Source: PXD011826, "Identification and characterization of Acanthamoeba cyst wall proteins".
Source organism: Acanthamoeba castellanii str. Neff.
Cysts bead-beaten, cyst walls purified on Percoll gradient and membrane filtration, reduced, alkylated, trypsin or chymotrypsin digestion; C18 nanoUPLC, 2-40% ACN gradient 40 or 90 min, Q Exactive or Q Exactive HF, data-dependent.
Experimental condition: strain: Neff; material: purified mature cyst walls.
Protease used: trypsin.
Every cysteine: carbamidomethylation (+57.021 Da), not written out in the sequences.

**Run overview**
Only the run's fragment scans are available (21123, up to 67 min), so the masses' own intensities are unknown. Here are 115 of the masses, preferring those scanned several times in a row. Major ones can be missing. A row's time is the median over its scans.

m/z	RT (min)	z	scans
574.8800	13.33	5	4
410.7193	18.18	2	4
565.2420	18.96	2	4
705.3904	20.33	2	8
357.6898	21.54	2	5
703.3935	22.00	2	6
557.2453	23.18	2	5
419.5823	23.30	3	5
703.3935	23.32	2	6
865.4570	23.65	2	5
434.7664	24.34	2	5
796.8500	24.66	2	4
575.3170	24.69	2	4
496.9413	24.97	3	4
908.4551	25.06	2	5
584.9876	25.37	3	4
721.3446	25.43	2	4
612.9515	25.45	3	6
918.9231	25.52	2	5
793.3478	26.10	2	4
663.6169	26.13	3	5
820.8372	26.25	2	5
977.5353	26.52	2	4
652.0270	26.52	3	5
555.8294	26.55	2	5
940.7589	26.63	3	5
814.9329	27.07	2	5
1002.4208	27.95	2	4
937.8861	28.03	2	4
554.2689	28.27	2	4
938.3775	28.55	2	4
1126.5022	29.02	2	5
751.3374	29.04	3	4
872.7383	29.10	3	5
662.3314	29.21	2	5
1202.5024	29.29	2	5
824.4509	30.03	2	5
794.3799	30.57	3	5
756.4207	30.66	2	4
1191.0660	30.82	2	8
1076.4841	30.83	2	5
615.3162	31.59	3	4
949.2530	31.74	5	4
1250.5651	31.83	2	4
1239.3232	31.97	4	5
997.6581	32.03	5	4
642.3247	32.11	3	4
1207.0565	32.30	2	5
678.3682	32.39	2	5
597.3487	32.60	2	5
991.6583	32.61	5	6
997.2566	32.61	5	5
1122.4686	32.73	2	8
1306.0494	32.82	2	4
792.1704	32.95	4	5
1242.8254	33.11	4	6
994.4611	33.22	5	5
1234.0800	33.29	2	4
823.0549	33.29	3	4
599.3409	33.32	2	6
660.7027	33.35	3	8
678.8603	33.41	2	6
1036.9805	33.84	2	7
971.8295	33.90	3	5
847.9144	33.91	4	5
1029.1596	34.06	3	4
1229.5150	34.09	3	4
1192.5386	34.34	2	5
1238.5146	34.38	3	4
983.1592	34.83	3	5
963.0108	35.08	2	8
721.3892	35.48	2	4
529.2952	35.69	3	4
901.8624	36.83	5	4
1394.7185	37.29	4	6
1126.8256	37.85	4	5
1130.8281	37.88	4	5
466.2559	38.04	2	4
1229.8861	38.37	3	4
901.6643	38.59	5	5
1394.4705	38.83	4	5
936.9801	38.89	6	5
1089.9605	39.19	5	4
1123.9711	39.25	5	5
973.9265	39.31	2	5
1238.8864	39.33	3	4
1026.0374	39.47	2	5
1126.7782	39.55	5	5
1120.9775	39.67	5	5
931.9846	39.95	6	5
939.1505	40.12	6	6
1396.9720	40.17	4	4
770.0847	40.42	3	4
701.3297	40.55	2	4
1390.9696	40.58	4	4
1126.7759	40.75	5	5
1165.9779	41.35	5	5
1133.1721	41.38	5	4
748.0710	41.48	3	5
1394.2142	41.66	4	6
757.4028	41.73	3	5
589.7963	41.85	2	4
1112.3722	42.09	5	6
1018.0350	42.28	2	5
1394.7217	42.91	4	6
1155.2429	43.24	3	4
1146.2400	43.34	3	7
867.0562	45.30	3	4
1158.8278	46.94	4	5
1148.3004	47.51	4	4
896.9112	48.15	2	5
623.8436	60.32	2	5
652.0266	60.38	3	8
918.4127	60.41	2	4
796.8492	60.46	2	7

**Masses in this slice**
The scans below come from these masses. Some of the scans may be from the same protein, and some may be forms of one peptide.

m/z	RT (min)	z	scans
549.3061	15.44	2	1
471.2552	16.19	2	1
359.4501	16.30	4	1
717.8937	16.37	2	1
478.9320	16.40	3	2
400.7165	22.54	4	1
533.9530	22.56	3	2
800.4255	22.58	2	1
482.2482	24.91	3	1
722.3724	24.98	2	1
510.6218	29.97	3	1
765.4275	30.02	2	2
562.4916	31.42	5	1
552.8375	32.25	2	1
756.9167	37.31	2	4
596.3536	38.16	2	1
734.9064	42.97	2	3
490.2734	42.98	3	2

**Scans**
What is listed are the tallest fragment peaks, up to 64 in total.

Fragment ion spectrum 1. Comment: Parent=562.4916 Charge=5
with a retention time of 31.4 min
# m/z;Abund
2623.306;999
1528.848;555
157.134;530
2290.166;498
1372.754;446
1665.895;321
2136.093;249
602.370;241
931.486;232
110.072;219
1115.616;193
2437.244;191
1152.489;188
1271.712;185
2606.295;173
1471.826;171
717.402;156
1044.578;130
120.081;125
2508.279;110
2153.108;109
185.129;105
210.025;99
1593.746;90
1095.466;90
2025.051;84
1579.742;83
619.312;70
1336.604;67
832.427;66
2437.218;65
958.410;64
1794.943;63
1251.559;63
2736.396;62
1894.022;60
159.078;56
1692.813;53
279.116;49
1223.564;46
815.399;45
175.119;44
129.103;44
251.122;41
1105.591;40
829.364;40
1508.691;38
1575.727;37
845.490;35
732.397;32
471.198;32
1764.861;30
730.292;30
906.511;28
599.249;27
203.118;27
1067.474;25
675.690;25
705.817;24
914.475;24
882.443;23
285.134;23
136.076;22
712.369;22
Assigned peaks: {"2623.306": "y24", "1528.848": "y15", "157.134": "a2", "2290.166": "y21", "1372.754": "y13", "1665.895": "y16", "2136.093": "y20-NH3", "602.370": "y5", "931.486": "y8", "110.072": "imm(H)", "1115.616": "y10", "2437.244": "y22", "1271.712": "y12", "2606.295": "y24-NH3", "1471.826": "y14", "717.402": "y6", "1044.578": "y9", "120.081": "imm(F)", "2508.279": "y23", "2153.108": "y20", "185.129": "b2", "1593.746": "b15", "2025.051": "y19", "1336.604": "b12", "832.427": "y7", "1794.943": "y17", "2736.396": "y25", "1894.022": "y18", "159.078": "internal TG", "1692.813": "b16", "815.399": "y7-NH3", "175.119": "y1", "1575.727": "b15-H2O", "471.198": "internal DAFH", "675.690": "y19^3", "914.475": "y8-NH3", "285.134": "internal FH"}
Leading candidate: AIDAFHQMVEHGVTGVAIVDDTGRLR isolated at M+1
Estimated confidence: 0.99

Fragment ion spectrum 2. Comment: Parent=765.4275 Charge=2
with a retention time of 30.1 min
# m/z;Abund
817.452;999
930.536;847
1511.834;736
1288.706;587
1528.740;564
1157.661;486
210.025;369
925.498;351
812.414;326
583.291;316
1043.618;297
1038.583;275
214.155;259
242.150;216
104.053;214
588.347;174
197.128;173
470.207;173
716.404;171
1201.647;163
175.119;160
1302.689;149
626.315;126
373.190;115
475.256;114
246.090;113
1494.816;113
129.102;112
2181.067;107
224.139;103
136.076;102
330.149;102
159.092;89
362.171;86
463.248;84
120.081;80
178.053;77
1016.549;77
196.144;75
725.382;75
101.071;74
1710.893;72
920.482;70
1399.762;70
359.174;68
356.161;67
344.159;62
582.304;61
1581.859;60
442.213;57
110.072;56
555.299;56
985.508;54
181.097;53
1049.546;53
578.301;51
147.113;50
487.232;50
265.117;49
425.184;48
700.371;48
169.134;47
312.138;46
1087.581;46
Assigned peaks: {"817.452": "y7", "930.536": "y8", "1288.706": "y11", "1157.661": "y10", "583.291": "b5-NH3", "1043.618": "y9", "214.155": "a2", "242.150": "b2", "104.053": "imm(M)", "588.347": "y5", "470.207": "b4-NH3", "716.404": "y6", "175.119": "y1", "373.190": "b3", "246.090": "internal MN", "224.139": "b2-H2O", "101.071": "a1", "359.174": "internal LMN", "356.161": "b3-NH3", "582.304": "b5-H2O", "487.232": "b4"}
Leading candidate: QLMNLITQSQVVR
Estimated confidence: 0.99
Another precursor seems to contribute: MPTYLISVYGTSAK (2+, m/z 765.90): y1 147.113, b3 330.149, y5 463.248, y6 626.315, y7 725.382, y8 812.414, y9 925.498, y10 1038.583, y11 1201.647, y12 1302.689

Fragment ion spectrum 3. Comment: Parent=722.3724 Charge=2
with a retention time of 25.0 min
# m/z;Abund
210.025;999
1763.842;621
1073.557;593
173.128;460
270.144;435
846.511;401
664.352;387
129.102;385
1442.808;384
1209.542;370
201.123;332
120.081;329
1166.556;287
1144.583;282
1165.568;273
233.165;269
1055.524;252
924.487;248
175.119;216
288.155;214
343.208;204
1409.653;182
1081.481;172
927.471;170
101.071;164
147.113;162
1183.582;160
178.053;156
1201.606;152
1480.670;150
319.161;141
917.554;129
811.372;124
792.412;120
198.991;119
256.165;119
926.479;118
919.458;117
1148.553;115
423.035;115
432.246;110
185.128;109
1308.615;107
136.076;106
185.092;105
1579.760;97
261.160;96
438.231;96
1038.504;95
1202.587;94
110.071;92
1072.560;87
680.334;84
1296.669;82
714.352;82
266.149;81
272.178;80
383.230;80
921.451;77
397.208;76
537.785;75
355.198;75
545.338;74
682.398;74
Assigned peaks: {"129.102": "y1-H2O", "120.081": "imm(F)", "1166.556": "y10-NH3", "1165.568": "b10-NH3", "233.165": "a2", "1055.524": "y9", "927.471": "y8", "101.071": "imm(Q)", "147.113": "y1", "1183.582": "y10", "319.161": "y3", "432.246": "y4", "261.160": "b2", "1038.504": "y9-NH3", "110.071": "imm(H)", "1296.669": "y11"}
Leading candidate: FLQQNMHLLGDK
Estimated confidence: 0.99

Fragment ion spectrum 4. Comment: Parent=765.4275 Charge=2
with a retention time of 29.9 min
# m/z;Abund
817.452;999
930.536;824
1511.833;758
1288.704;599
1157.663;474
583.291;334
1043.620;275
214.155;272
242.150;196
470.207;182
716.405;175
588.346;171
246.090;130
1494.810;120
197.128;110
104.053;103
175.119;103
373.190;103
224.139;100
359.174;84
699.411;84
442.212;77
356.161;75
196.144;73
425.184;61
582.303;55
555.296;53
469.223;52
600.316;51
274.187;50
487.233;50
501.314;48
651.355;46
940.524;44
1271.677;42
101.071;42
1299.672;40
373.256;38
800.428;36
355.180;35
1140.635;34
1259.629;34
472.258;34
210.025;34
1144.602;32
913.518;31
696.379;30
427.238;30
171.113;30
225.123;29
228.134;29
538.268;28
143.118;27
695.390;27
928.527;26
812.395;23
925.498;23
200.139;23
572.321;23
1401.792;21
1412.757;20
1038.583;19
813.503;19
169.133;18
Same precursor as scan 2 and at about the same time. Shared peaks include scan 2's y1, y5, y6, y7, y8, y9, y10 and y11.
Assigned peaks: {"817.452": "y7", "930.536": "y8", "1288.704": "y11", "1157.663": "y10", "583.291": "b5-NH3", "1043.620": "y9", "214.155": "a2", "242.150": "b2", "470.207": "b4-NH3", "716.405": "y6", "588.346": "y5", "246.090": "internal MN", "104.053": "imm(M)", "175.119": "y1", "373.190": "b3", "224.139": "b2-H2O", "359.174": "internal LMN", "356.161": "b3-NH3", "582.303": "b5-H2O", "469.223": "b4-H2O", "600.316": "b5", "274.187": "y2", "487.233": "b4", "501.314": "y4", "1271.677": "y11-NH3", "101.071": "a1", "373.256": "y3", "800.428": "y7-NH3", "355.180": "b3-H2O", "1140.635": "y10-NH3", "472.258": "internal LMNL", "913.518": "y8-NH3", "696.379": "b6-NH3", "225.123": "b2-NH3", "228.134": "internal NL", "695.390": "b6-H2O", "200.139": "internal NL-CO", "572.321": "a5", "1401.792": "y12"}
Leading candidate: QLMNLITQSQVVR
Estimated confidence: 0.99

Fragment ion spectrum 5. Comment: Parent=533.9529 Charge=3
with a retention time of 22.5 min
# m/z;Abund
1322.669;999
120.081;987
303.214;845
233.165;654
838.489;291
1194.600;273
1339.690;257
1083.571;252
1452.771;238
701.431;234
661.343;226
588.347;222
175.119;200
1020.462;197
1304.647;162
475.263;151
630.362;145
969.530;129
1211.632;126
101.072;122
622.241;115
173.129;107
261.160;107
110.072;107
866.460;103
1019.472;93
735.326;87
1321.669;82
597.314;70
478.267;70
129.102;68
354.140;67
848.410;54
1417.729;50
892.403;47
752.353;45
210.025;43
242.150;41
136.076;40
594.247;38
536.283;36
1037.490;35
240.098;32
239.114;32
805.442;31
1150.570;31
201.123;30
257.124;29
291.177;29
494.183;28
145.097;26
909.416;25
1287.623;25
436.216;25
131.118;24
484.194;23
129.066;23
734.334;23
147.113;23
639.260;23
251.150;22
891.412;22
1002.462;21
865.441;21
Relative to scan 3, this peptide measures about 156.11 Da heavier. Shared peaks include that scan's b2. Shifted by that mass: that scan's y1 to 303.214 (y2 here), y3 to 475.263 (y4 here), y4 to 588.347 (y5 here), y8 to 1083.571 (y9 here), y9 to 1211.632 (y10 here).
Assigned peaks: {"1322.669": "y11-NH3", "120.081": "imm(F)", "303.214": "y2", "233.165": "a2", "838.489": "y7", "1194.600": "y10-NH3", "1339.690": "y11", "1083.571": "y9", "1452.771": "y12", "701.431": "y6", "661.343": "y11-H2O^2", "588.347": "y5", "175.119": "y1", "475.263": "y4", "969.530": "y8", "1211.632": "y10", "101.072": "imm(Q)", "261.160": "b2", "110.072": "imm(H)", "1321.669": "y11-H2O", "597.314": "y10-H2O^2", "242.150": "internal LQ", "257.124": "internal QQ", "251.150": "internal HL"}
Leading candidate: FLQQNMHLLGDKR
Estimated confidence: 0.99

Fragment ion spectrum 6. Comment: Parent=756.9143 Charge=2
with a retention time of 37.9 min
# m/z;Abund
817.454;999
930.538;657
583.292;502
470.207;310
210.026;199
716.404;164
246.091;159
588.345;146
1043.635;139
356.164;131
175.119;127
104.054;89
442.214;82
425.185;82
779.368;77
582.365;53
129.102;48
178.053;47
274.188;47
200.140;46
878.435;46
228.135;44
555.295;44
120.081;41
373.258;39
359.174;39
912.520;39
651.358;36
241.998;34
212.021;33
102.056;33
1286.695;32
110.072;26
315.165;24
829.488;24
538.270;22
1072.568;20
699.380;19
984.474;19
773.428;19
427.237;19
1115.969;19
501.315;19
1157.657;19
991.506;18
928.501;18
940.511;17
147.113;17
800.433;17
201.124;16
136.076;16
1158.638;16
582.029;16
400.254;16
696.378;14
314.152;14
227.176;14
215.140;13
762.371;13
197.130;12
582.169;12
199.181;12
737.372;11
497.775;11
Relative to scan 2, the neutral mass is about 17.03 Da lighter. Shared peaks include that scan's y1, y5, y6, y7, y8 and y10. Moved by the same mass: scan 2's b3 to 356.164, b4 to 470.207.
Assigned peaks: {"817.454": "y7", "930.538": "y8", "583.292": "b5", "470.207": "b4", "716.404": "y6", "246.091": "internal MN", "588.345": "y5", "356.164": "b3", "175.119": "y1", "104.054": "imm(M)", "442.214": "a4", "274.188": "y2", "200.140": "internal NL-CO", "228.135": "internal NL", "555.295": "a5", "373.258": "y3", "359.174": "internal LMN", "912.520": "y8-H2O", "315.165": "internal SQV", "699.380": "y6-NH3", "501.315": "y4", "1157.657": "y10", "800.433": "y7-NH3", "696.378": "b6", "227.176": "internal LI", "215.140": "internal IT", "197.130": "a2", "199.181": "internal LI-CO"}
Leading candidate: (-17.03)-QLMNLITQSQVVR
Estimated confidence: 0.99

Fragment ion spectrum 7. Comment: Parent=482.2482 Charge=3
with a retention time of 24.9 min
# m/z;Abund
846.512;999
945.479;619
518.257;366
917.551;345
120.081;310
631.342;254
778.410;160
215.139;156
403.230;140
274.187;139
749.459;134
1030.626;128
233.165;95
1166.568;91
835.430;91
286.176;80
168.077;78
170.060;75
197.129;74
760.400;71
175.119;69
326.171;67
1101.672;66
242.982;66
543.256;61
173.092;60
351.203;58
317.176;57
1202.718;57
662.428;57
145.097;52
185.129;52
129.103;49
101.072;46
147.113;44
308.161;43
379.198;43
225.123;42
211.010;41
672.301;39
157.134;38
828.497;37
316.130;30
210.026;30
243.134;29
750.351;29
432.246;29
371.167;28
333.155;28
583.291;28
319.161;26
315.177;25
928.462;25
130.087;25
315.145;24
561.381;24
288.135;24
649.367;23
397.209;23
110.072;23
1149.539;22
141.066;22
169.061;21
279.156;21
Assigned peaks: {"120.081": "imm(F)", "233.165": "a2", "1166.568": "b10-NH3", "129.103": "y1-H2O", "101.072": "imm(Q)", "147.113": "y1", "432.246": "y4", "583.291": "b10-H2O^2", "319.161": "y3", "928.462": "y8", "130.087": "y1-NH3", "110.072": "imm(H)"}
Leading candidate: FLQQN(+0.98)MHLLGDK
Estimated confidence: 0.30
Also possible: none of these [0.70]

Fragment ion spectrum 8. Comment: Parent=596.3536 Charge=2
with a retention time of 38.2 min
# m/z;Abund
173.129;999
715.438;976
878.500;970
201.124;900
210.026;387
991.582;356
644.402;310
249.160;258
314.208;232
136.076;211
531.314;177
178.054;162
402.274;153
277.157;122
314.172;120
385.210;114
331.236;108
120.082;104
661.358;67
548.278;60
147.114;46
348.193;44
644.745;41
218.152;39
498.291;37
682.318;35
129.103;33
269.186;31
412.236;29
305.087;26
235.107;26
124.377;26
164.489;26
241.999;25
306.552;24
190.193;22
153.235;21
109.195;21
Assigned peaks: {"173.129": "a2", "715.438": "y7", "878.500": "y8", "201.124": "b2", "991.582": "y9", "644.402": "y6", "249.160": "internal LY-CO", "314.208": "b3", "136.076": "imm(Y)", "531.314": "y5", "402.274": "y4", "277.157": "internal LY", "314.172": "internal AIE", "385.210": "internal AIEA", "331.236": "y3", "147.114": "y1", "348.193": "internal LYA", "218.152": "y2", "129.103": "y1-H2O", "235.107": "internal YA"}
Leading candidate: SLLYAIEALAK
Estimated confidence: 0.99

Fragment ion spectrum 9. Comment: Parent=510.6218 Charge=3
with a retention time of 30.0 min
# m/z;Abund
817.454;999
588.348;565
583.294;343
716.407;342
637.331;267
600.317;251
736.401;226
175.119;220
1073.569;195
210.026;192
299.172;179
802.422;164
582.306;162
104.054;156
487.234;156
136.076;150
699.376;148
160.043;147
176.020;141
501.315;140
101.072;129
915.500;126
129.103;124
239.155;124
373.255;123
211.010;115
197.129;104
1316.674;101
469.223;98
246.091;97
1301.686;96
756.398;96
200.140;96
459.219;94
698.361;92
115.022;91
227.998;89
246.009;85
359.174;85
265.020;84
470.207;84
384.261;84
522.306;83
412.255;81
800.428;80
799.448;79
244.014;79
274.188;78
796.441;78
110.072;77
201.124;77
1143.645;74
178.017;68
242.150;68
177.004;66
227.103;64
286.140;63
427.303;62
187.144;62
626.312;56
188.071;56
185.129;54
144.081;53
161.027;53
The same neutral mass as scan 2, in a different charge state and at about the same time. The peaks in common include that scan's b2, b4, y1, y5, y6 and y7.
Assigned peaks: {"817.454": "y7", "588.348": "y5", "583.294": "b5-NH3", "716.407": "y6", "600.317": "b5", "175.119": "y1", "582.306": "b5-H2O", "104.054": "imm(M)", "487.234": "b4", "699.376": "y6-NH3", "501.315": "y4", "101.072": "a1", "373.255": "y3", "469.223": "b4-H2O", "246.091": "internal MN", "359.174": "internal LMN", "470.207": "b4-NH3", "800.428": "y7-NH3", "799.448": "y7-H2O", "274.188": "y2", "796.441": "b7-H2O", "242.150": "b2"}
Leading candidate: QLMNLITQSQVVR
Estimated confidence: 0.99

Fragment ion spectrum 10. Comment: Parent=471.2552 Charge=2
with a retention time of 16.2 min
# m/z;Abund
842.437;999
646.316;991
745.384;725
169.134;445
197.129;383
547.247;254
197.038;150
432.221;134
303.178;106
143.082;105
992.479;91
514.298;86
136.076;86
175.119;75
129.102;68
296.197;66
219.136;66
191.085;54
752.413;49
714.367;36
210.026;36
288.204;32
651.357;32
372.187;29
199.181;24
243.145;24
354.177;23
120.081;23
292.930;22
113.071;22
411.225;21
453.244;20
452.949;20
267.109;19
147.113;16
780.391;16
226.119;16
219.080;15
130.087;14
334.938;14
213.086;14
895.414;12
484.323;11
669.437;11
Assigned peaks: {"842.437": "y7", "646.316": "y5", "745.384": "y6", "169.134": "a2", "197.129": "b2", "547.247": "y4", "432.221": "y3", "303.178": "y2", "175.119": "y1", "296.197": "b3", "411.225": "internal PVVD"}
Leading candidate: VPVVDEQR
Estimated confidence: 0.99

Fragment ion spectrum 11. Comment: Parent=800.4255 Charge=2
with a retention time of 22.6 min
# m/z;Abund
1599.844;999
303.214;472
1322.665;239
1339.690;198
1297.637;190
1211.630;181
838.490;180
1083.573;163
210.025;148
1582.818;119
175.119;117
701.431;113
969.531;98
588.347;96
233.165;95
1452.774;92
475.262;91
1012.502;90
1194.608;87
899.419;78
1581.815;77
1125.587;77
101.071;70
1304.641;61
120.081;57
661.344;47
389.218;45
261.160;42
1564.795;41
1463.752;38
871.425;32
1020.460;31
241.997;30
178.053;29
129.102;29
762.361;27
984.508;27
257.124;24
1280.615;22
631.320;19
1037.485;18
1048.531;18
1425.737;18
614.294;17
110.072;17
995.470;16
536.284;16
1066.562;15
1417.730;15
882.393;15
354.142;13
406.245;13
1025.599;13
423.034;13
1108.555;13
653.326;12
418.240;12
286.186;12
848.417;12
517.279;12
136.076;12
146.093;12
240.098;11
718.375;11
Same neutral mass as scan 5, in a different charge state and at about the same time. Recurring here: that scan's y5, y6, y7, y8, y9, y10, y11 and y12.
Assigned peaks: {"1599.844": "p", "303.214": "y2", "1322.665": "y11-NH3", "1339.690": "y11", "1297.637": "b11", "1211.630": "y10", "838.490": "y7", "1083.573": "y9", "175.119": "y1", "701.431": "y6", "969.531": "y8", "588.347": "y5", "233.165": "a2", "1452.774": "y12", "475.262": "y4", "1012.502": "b8", "1194.608": "y10-NH3", "899.419": "b7", "1125.587": "b9", "101.071": "imm(Q)", "120.081": "imm(F)", "661.344": "y11-H2O^2", "389.218": "b3", "261.160": "b2", "871.425": "a7", "762.361": "b6", "984.508": "a8", "257.124": "internal QQ", "1280.615": "b11-NH3", "631.320": "b5", "1425.737": "b12", "614.294": "b5-NH3", "110.072": "imm(H)", "995.470": "b8-NH3", "882.393": "b7-NH3", "1108.555": "b9-NH3", "418.240": "y3", "286.186": "y2-NH3", "517.279": "b4", "718.375": "y12-NH3^2"}
Leading candidate: FLQQNMHLLGDKR
Estimated confidence: 0.99

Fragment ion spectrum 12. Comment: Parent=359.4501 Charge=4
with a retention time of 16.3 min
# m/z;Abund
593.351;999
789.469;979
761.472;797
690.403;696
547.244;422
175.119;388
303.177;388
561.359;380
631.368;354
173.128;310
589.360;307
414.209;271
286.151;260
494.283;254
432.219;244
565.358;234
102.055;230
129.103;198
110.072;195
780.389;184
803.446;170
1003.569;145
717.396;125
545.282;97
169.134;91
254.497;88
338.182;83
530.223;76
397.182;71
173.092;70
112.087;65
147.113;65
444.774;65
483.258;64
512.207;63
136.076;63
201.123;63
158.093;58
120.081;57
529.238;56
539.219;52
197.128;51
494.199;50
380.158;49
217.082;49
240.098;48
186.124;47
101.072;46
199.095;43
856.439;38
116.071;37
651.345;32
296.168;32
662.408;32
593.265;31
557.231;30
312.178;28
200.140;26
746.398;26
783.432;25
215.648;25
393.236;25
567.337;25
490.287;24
Against scan 10, the neutral mass is about 493.28 Da heavier. Shared peaks include that scan's y1, y2, y3 and y4. Shifted by that mass: scan 10's b2 to 690.403 (b6 here), b3 to 789.469 (b7 here).
Assigned peaks: {"593.351": "b5", "789.469": "b7", "761.472": "a7", "690.403": "b6", "547.244": "y4", "175.119": "y1", "303.177": "y2", "173.128": "a2", "414.209": "y3-H2O", "286.151": "y2-NH3", "494.283": "b4", "432.219": "y3", "565.358": "a5", "102.055": "imm(E)", "110.072": "imm(H)", "1003.569": "b9", "169.134": "internal VP-CO", "338.182": "b3", "530.223": "y4-NH3", "112.087": "imm(R-NH3)", "444.774": "b8^2", "201.123": "b2", "158.093": "y1-NH3", "529.238": "y4-H2O", "197.128": "internal VP", "101.072": "imm(Q)", "662.408": "a6", "393.236": "internal HRV", "490.287": "internal HRVP"}
Leading candidate: SLHRVPVVDEQR
Estimated confidence: 0.99

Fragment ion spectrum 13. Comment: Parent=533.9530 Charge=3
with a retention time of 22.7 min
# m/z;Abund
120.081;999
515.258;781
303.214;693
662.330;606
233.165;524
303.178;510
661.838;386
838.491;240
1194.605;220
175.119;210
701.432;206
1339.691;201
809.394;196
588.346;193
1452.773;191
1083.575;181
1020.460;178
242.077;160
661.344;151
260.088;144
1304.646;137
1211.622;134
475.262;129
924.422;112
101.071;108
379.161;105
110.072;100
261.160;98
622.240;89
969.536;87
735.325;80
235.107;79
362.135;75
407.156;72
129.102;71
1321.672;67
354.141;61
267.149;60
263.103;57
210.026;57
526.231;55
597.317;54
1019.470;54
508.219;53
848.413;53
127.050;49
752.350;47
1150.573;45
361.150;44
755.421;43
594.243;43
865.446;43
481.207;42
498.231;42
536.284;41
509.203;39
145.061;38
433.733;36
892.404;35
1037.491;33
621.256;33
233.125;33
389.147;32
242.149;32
Same precursor as scan 5 and at about the same time. Shared peaks include scan 5's y5, y6, y7, y8, y9, y10, y11 and y12.
Assigned peaks: {"120.081": "imm(F)", "303.214": "y2", "233.165": "a2", "661.838": "y11-NH3^2", "838.491": "y7", "1194.605": "y10-NH3", "175.119": "y1", "701.432": "y6", "1339.691": "y11", "588.346": "y5", "1452.773": "y12", "1083.575": "y9", "661.344": "y11-H2O^2", "1211.622": "y10", "475.262": "y4", "101.071": "imm(Q)", "110.072": "imm(H)", "261.160": "b2", "969.536": "y8", "1321.672": "y11-H2O", "597.317": "y10-H2O^2", "242.149": "internal LQ"}
Leading candidate: FLQQNMHLLGDKR
Estimated confidence: 0.99

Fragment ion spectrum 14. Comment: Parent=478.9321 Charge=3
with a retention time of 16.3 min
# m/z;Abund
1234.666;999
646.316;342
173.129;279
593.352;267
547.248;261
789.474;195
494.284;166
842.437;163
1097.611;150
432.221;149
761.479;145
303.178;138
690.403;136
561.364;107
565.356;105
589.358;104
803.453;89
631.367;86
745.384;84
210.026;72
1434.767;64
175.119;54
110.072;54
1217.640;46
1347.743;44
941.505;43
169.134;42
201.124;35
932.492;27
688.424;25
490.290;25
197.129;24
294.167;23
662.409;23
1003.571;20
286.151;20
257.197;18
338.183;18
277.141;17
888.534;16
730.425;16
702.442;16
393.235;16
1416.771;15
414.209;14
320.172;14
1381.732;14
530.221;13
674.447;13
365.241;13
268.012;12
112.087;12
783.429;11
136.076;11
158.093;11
The same neutral mass as scan 12, at another charge and at about the same time. Shared peaks include scan 12's b5, b6, b7, b9, y1, y2, y3 and y4.
Assigned peaks: {"1234.666": "y10", "646.316": "y5", "173.129": "a2", "593.352": "b5", "547.248": "y4", "789.474": "b7", "494.284": "b4", "842.437": "y7", "1097.611": "y9", "432.221": "y3", "761.479": "a7", "303.178": "y2", "690.403": "b6", "565.356": "a5", "745.384": "y6", "175.119": "y1", "110.072": "imm(H)", "1217.640": "y10-NH3", "1347.743": "y11", "941.505": "y8", "169.134": "internal VP-CO", "201.124": "b2", "490.290": "internal HRVP", "197.129": "internal VP", "294.167": "internal HR", "662.409": "a6", "1003.571": "b9", "286.151": "y2-NH3", "338.183": "b3", "888.534": "b8", "393.235": "internal HRV", "414.209": "y3-H2O", "320.172": "b3-H2O", "530.221": "y4-NH3", "112.087": "imm(R-NH3)", "158.093": "y1-NH3"}
Leading candidate: SLHRVPVVDEQR
Estimated confidence: 0.99

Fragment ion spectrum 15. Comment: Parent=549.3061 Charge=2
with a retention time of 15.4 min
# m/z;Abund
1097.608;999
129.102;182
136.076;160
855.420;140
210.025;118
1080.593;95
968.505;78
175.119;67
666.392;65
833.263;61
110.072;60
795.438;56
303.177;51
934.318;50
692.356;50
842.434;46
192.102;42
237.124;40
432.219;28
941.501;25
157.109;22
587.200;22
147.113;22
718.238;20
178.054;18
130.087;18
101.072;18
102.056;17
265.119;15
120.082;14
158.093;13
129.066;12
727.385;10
Against scan 10, this peptide measures about 156.10 Da heavier. Recurring here: scan 10's y1, y2, y3 and y7.
Assigned peaks: {"1097.608": "p", "175.119": "y1", "666.392": "b6", "795.438": "b7", "303.177": "y2", "842.434": "y7", "432.219": "y3", "941.501": "y8", "157.109": "y1-H2O", "101.072": "imm(Q)", "102.056": "imm(E)", "265.119": "y4-H2O^2", "158.093": "y1-NH3"}
Leading candidate: RVPVVDEQR
Estimated confidence: 0.90

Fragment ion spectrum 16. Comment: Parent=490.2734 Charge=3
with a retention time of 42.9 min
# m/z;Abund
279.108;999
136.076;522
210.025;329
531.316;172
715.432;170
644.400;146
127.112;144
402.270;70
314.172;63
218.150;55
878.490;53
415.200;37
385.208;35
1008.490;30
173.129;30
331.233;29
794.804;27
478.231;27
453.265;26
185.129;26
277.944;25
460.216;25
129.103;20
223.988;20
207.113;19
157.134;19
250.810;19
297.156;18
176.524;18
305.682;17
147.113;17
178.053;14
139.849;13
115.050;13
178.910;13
Against scan 8, the neutral mass is about 277.11 Da heavier. Recurring here: that scan's y1, y2, y3, y4, y5, y6, y7 and y8. Moved by the same mass: scan 8's b2 to 478.231 (b5 here).
Assigned peaks: {"136.076": "imm(Y)", "531.316": "y5", "715.432": "y7", "644.400": "y6", "402.270": "y4", "314.172": "internal AIE", "218.150": "y2", "878.490": "y8", "385.208": "internal AIEA", "331.233": "y3", "478.231": "b5", "460.216": "b5-H2O", "129.103": "y1-H2O", "147.113": "y1", "115.050": "b2"}
Leading candidate: GGYSLLYAIEALAK
Estimated confidence: 0.99

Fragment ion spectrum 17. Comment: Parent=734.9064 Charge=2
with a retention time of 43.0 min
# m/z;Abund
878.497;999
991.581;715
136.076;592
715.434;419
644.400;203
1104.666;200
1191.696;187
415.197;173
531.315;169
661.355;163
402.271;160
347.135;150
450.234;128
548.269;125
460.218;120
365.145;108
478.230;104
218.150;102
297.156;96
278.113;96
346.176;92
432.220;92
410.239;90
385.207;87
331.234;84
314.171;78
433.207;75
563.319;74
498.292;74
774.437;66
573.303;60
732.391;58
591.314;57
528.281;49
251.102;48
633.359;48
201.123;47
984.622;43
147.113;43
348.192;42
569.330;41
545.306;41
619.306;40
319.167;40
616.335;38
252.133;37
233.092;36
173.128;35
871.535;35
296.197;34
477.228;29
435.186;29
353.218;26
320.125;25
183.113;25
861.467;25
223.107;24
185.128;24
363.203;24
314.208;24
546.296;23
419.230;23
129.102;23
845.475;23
The same neutral mass as scan 16, in a different charge state and at about the same time. The peaks in common include that scan's y1, y2, y3, y4, y5, y6, y7 and y8.
Assigned peaks: {"878.497": "y8", "991.581": "y9", "136.076": "imm(Y)", "715.434": "y7", "644.400": "y6", "1104.666": "y10", "1191.696": "y11", "531.315": "y5", "402.271": "y4", "347.135": "b4-H2O", "450.234": "a5", "460.218": "b5-H2O", "365.145": "b4", "478.230": "b5", "218.150": "y2", "278.113": "b3", "385.207": "internal AIEA", "331.234": "y3", "314.171": "internal AIE", "563.319": "a6", "573.303": "b6-H2O", "591.314": "b6", "251.102": "internal YS", "201.123": "y2-NH3", "147.113": "y1", "348.192": "internal LYA", "233.092": "internal YS-H2O", "861.467": "y8-NH3", "223.107": "internal YS-CO", "185.128": "internal AI", "314.208": "y3-NH3", "129.102": "y1-H2O"}
Leading candidate: GGYSLLYAIEALAK
Estimated confidence: 0.99

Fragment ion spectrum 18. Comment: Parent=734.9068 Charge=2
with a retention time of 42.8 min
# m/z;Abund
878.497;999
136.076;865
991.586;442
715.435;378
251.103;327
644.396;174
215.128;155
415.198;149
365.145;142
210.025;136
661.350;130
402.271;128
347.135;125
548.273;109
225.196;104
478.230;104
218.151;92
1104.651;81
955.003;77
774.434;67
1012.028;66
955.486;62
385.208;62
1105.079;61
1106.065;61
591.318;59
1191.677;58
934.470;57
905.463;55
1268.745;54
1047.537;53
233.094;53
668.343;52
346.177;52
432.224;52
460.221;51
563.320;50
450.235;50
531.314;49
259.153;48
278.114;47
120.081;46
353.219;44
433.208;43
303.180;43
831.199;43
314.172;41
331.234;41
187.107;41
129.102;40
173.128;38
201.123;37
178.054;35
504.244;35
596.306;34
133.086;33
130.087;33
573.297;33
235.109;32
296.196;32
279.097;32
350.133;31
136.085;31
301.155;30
The same neutral mass as scan 16, at another charge and at about the same time. Shared peaks include scan 16's b5, y2, y3, y4, y5, y6, y7 and y8.
Assigned peaks: {"878.497": "y8", "136.076": "imm(Y)", "991.586": "y9", "715.435": "y7", "251.103": "internal YS", "644.396": "y6", "365.145": "b4", "402.271": "y4", "347.135": "b4-H2O", "478.230": "b5", "218.151": "y2", "385.208": "internal AIEA", "591.318": "b6", "233.094": "internal YS-H2O", "460.221": "b5-H2O", "563.320": "a6", "450.235": "a5", "531.314": "y5", "278.114": "b3", "314.172": "internal AIE", "331.234": "y3", "129.102": "y1-H2O", "201.123": "y2-NH3", "130.087": "y1-NH3", "573.297": "b6-H2O", "235.109": "internal YA"}
Leading candidate: GGYSLLYAIEALAK
Estimated confidence: 0.99

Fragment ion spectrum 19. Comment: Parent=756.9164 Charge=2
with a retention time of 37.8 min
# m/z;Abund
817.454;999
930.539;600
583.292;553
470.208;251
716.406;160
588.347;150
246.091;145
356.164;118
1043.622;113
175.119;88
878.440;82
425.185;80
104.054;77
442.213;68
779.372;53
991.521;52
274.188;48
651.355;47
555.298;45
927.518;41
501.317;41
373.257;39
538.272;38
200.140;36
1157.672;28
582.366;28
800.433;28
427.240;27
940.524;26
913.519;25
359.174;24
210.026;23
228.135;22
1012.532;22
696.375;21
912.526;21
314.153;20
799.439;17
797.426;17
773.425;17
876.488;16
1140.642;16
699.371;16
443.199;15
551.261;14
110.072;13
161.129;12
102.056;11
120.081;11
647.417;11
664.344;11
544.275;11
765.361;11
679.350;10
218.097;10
The same precursor as scan 6 and at about the same time. Shared peaks include scan 6's y2, y3, y4, y5, y6, y7, y8 and y10.
Assigned peaks: {"817.454": "y7", "930.539": "y8", "583.292": "b5", "470.208": "b4", "716.406": "y6", "588.347": "y5", "246.091": "internal MN", "356.164": "b3", "1043.622": "y9", "175.119": "y1", "104.054": "imm(M)", "442.213": "a4", "274.188": "y2", "555.298": "a5", "501.317": "y4", "373.257": "y3", "200.140": "internal NL-CO", "1157.672": "y10", "800.433": "y7-NH3", "913.519": "y8-NH3", "359.174": "internal LMN", "228.135": "internal NL", "696.375": "b6", "912.526": "y8-H2O", "799.439": "y7-H2O", "797.426": "b7", "1140.642": "y10-NH3", "679.350": "b6-NH3", "218.097": "internal MN-CO"}
Leading candidate: (-17.03)-QLMNLITQSQVVR
Estimated confidence: 0.99

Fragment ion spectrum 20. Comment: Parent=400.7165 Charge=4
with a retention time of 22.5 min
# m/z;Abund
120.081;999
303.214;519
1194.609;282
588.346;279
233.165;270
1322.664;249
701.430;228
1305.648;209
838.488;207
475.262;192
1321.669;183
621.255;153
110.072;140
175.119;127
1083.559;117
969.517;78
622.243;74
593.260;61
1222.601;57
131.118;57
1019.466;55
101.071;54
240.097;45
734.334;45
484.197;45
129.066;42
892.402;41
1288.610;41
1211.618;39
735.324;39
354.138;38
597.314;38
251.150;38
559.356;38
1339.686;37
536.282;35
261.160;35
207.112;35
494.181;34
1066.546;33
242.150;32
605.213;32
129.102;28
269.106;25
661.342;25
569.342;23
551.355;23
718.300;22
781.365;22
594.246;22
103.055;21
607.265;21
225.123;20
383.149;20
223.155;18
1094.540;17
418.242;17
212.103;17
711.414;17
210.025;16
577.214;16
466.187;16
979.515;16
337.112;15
Same neutral mass as scan 5, in a different charge state and at about the same time. Recurring here: scan 5's b2, y1, y2, y4, y5, y6, y7 and y11.
Assigned peaks: {"120.081": "imm(F)", "303.214": "y2", "1194.609": "y10-NH3", "588.346": "y5", "233.165": "a2", "1322.664": "y11-NH3", "701.430": "y6", "838.488": "y7", "475.262": "y4", "1321.669": "y11-H2O", "110.072": "imm(H)", "175.119": "y1", "101.071": "imm(Q)", "597.314": "y10-H2O^2", "251.150": "internal HL", "1339.686": "y11", "261.160": "b2", "1066.546": "y9-NH3", "242.150": "internal LQ", "269.106": "internal MH", "661.342": "y11-H2O^2", "383.149": "internal NMH", "223.155": "internal HL-CO", "418.242": "y3"}
Leading candidate: FLQQNMHLLGDKR
Estimated confidence: 0.99

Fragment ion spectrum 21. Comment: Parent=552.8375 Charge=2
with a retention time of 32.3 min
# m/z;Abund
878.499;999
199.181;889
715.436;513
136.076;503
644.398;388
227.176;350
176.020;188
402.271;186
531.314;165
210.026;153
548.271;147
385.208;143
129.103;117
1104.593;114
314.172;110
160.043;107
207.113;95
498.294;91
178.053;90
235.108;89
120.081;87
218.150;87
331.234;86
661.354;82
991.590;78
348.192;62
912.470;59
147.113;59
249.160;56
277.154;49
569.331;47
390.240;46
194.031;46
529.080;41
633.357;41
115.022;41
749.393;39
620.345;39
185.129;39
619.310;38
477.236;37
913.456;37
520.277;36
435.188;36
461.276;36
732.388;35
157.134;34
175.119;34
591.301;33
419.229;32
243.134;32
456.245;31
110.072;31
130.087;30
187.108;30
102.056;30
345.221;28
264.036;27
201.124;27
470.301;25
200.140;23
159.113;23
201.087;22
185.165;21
Against scan 8, the neutral mass is about 87.03 Da lighter. Shared peaks include that scan's y2, y3, y4, y5, y6, y7, y8 and y9. Shifted by that mass: that scan's b3 to 227.176 (b2 here).
Assigned peaks: {"878.499": "y8", "199.181": "a2", "715.436": "y7", "136.076": "imm(Y)", "644.398": "y6", "227.176": "b2", "402.271": "y4", "531.314": "y5", "385.208": "internal AIEA", "129.103": "y1-H2O", "314.172": "internal AIE", "207.113": "internal YA-CO", "235.108": "internal YA", "218.150": "y2", "331.234": "y3", "991.590": "y9", "348.192": "internal LYA", "147.113": "y1", "249.160": "internal LY-CO", "277.154": "internal LY", "390.240": "b3", "185.129": "internal AI", "477.236": "internal YAIE", "461.276": "b4", "157.134": "internal AI-CO", "243.134": "internal IE", "130.087": "y1-NH3", "102.056": "imm(E)", "201.124": "y2-NH3", "200.140": "y2-H2O", "201.087": "internal EA"}
Leading candidate: LLYAIEALAK
Estimated confidence: 0.99

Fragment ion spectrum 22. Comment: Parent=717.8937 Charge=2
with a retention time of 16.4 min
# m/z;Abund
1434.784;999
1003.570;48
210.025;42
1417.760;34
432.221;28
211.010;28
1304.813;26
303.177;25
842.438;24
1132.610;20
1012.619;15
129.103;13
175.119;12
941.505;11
Same neutral mass as scan 12, at another charge and at about the same time. Recurring here: that scan's b9, y1, y2 and y3.
Assigned peaks: {"1434.784": "p", "1003.570": "b9", "432.221": "y3", "303.177": "y2", "842.438": "y7", "1132.610": "b10", "175.119": "y1", "941.505": "y8"}
Leading candidate: SLHRVPVVDEQR
Estimated confidence: 0.90

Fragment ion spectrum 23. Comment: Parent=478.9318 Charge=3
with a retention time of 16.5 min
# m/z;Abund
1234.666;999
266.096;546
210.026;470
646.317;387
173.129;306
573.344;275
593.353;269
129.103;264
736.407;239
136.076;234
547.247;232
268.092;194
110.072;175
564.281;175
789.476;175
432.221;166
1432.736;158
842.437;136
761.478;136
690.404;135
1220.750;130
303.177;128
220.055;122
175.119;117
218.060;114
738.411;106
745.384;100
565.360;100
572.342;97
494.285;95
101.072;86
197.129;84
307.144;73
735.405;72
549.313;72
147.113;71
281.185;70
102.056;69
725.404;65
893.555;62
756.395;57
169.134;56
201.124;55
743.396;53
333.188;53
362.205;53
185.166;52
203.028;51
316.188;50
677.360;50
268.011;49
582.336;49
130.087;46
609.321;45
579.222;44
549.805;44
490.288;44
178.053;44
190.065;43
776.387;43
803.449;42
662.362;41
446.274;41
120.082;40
The same neutral mass as scan 22, at another charge and at about the same time. Shared peaks include that scan's y1, y2, y3 and y7.
Assigned peaks: {"1234.666": "y10", "646.317": "y5", "173.129": "a2", "593.353": "b5", "547.247": "y4", "110.072": "imm(H)", "789.476": "b7", "432.221": "y3", "842.437": "y7", "761.478": "a7", "690.404": "b6", "303.177": "y2", "175.119": "y1", "745.384": "y6", "565.360": "a5", "494.285": "b4", "101.072": "imm(Q)", "197.129": "internal VP", "549.313": "y9^2", "102.056": "imm(E)", "169.134": "internal VP-CO", "201.124": "b2", "609.321": "y10-NH3^2", "490.288": "internal HRVP"}
Leading candidate: SLHRVPVVDEQR
Estimated confidence: 0.99

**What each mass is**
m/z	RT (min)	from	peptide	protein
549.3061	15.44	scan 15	RVPVVDEQR	CBS domain containing protein (L8GVX6)
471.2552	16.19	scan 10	VPVVDEQR	CBS domain containing protein (L8GVX6)
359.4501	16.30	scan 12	SLHRVPVVDEQR	CBS domain containing protein (L8GVX6)
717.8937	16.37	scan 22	SLHRVPVVDEQR	CBS domain containing protein (L8GVX6)
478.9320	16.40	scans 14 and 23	SLHRVPVVDEQR	CBS domain containing protein (L8GVX6)
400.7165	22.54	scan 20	FLQQNMHLLGDKR	CBS domain containing protein (L8GVX6)
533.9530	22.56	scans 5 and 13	FLQQNMHLLGDKR	CBS domain containing protein (L8GVX6)
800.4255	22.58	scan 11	FLQQNMHLLGDKR	CBS domain containing protein (L8GVX6)
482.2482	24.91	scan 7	FLQQN(+0.98)MHLLGDK (only a guess)	CBS domain containing protein (L8GVX6), if the peptide is right
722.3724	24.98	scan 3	FLQQNMHLLGDK	CBS domain containing protein (L8GVX6)
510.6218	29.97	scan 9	QLMNLITQSQVVR	CBS domain containing protein (L8GVX6)
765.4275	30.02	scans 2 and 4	QLMNLITQSQVVR	CBS domain containing protein (L8GVX6)
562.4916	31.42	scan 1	AIDAFHQMVEHGVTGVAIVDDTGRLR isolated at M+1	CBS domain containing protein (L8GVX6)
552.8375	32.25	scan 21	LLYAIEALAK	CBS domain containing protein (L8GVX6)
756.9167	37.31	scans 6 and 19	(-17.03)-QLMNLITQSQVVR	CBS domain containing protein (L8GVX6)
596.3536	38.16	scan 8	SLLYAIEALAK	CBS domain containing protein (L8GVX6)
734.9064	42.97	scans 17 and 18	GGYSLLYAIEALAK	CBS domain containing protein (L8GVX6)
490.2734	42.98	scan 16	GGYSLLYAIEALAK	CBS domain containing protein (L8GVX6)

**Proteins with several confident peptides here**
- Scans 1, 2, 3, 4, 5, 6, 8, 9, 10, 11, 12, 13, 14, 15, 16, 17, 18, 19, 20, 21, 22 and 23: 10 peptides of CBS domain containing protein (ACA1_382260, L8GVX6). These scans cover residues 177-190, 193-230 and 253-278 of its 372 residues. Scan 7 may belong here too.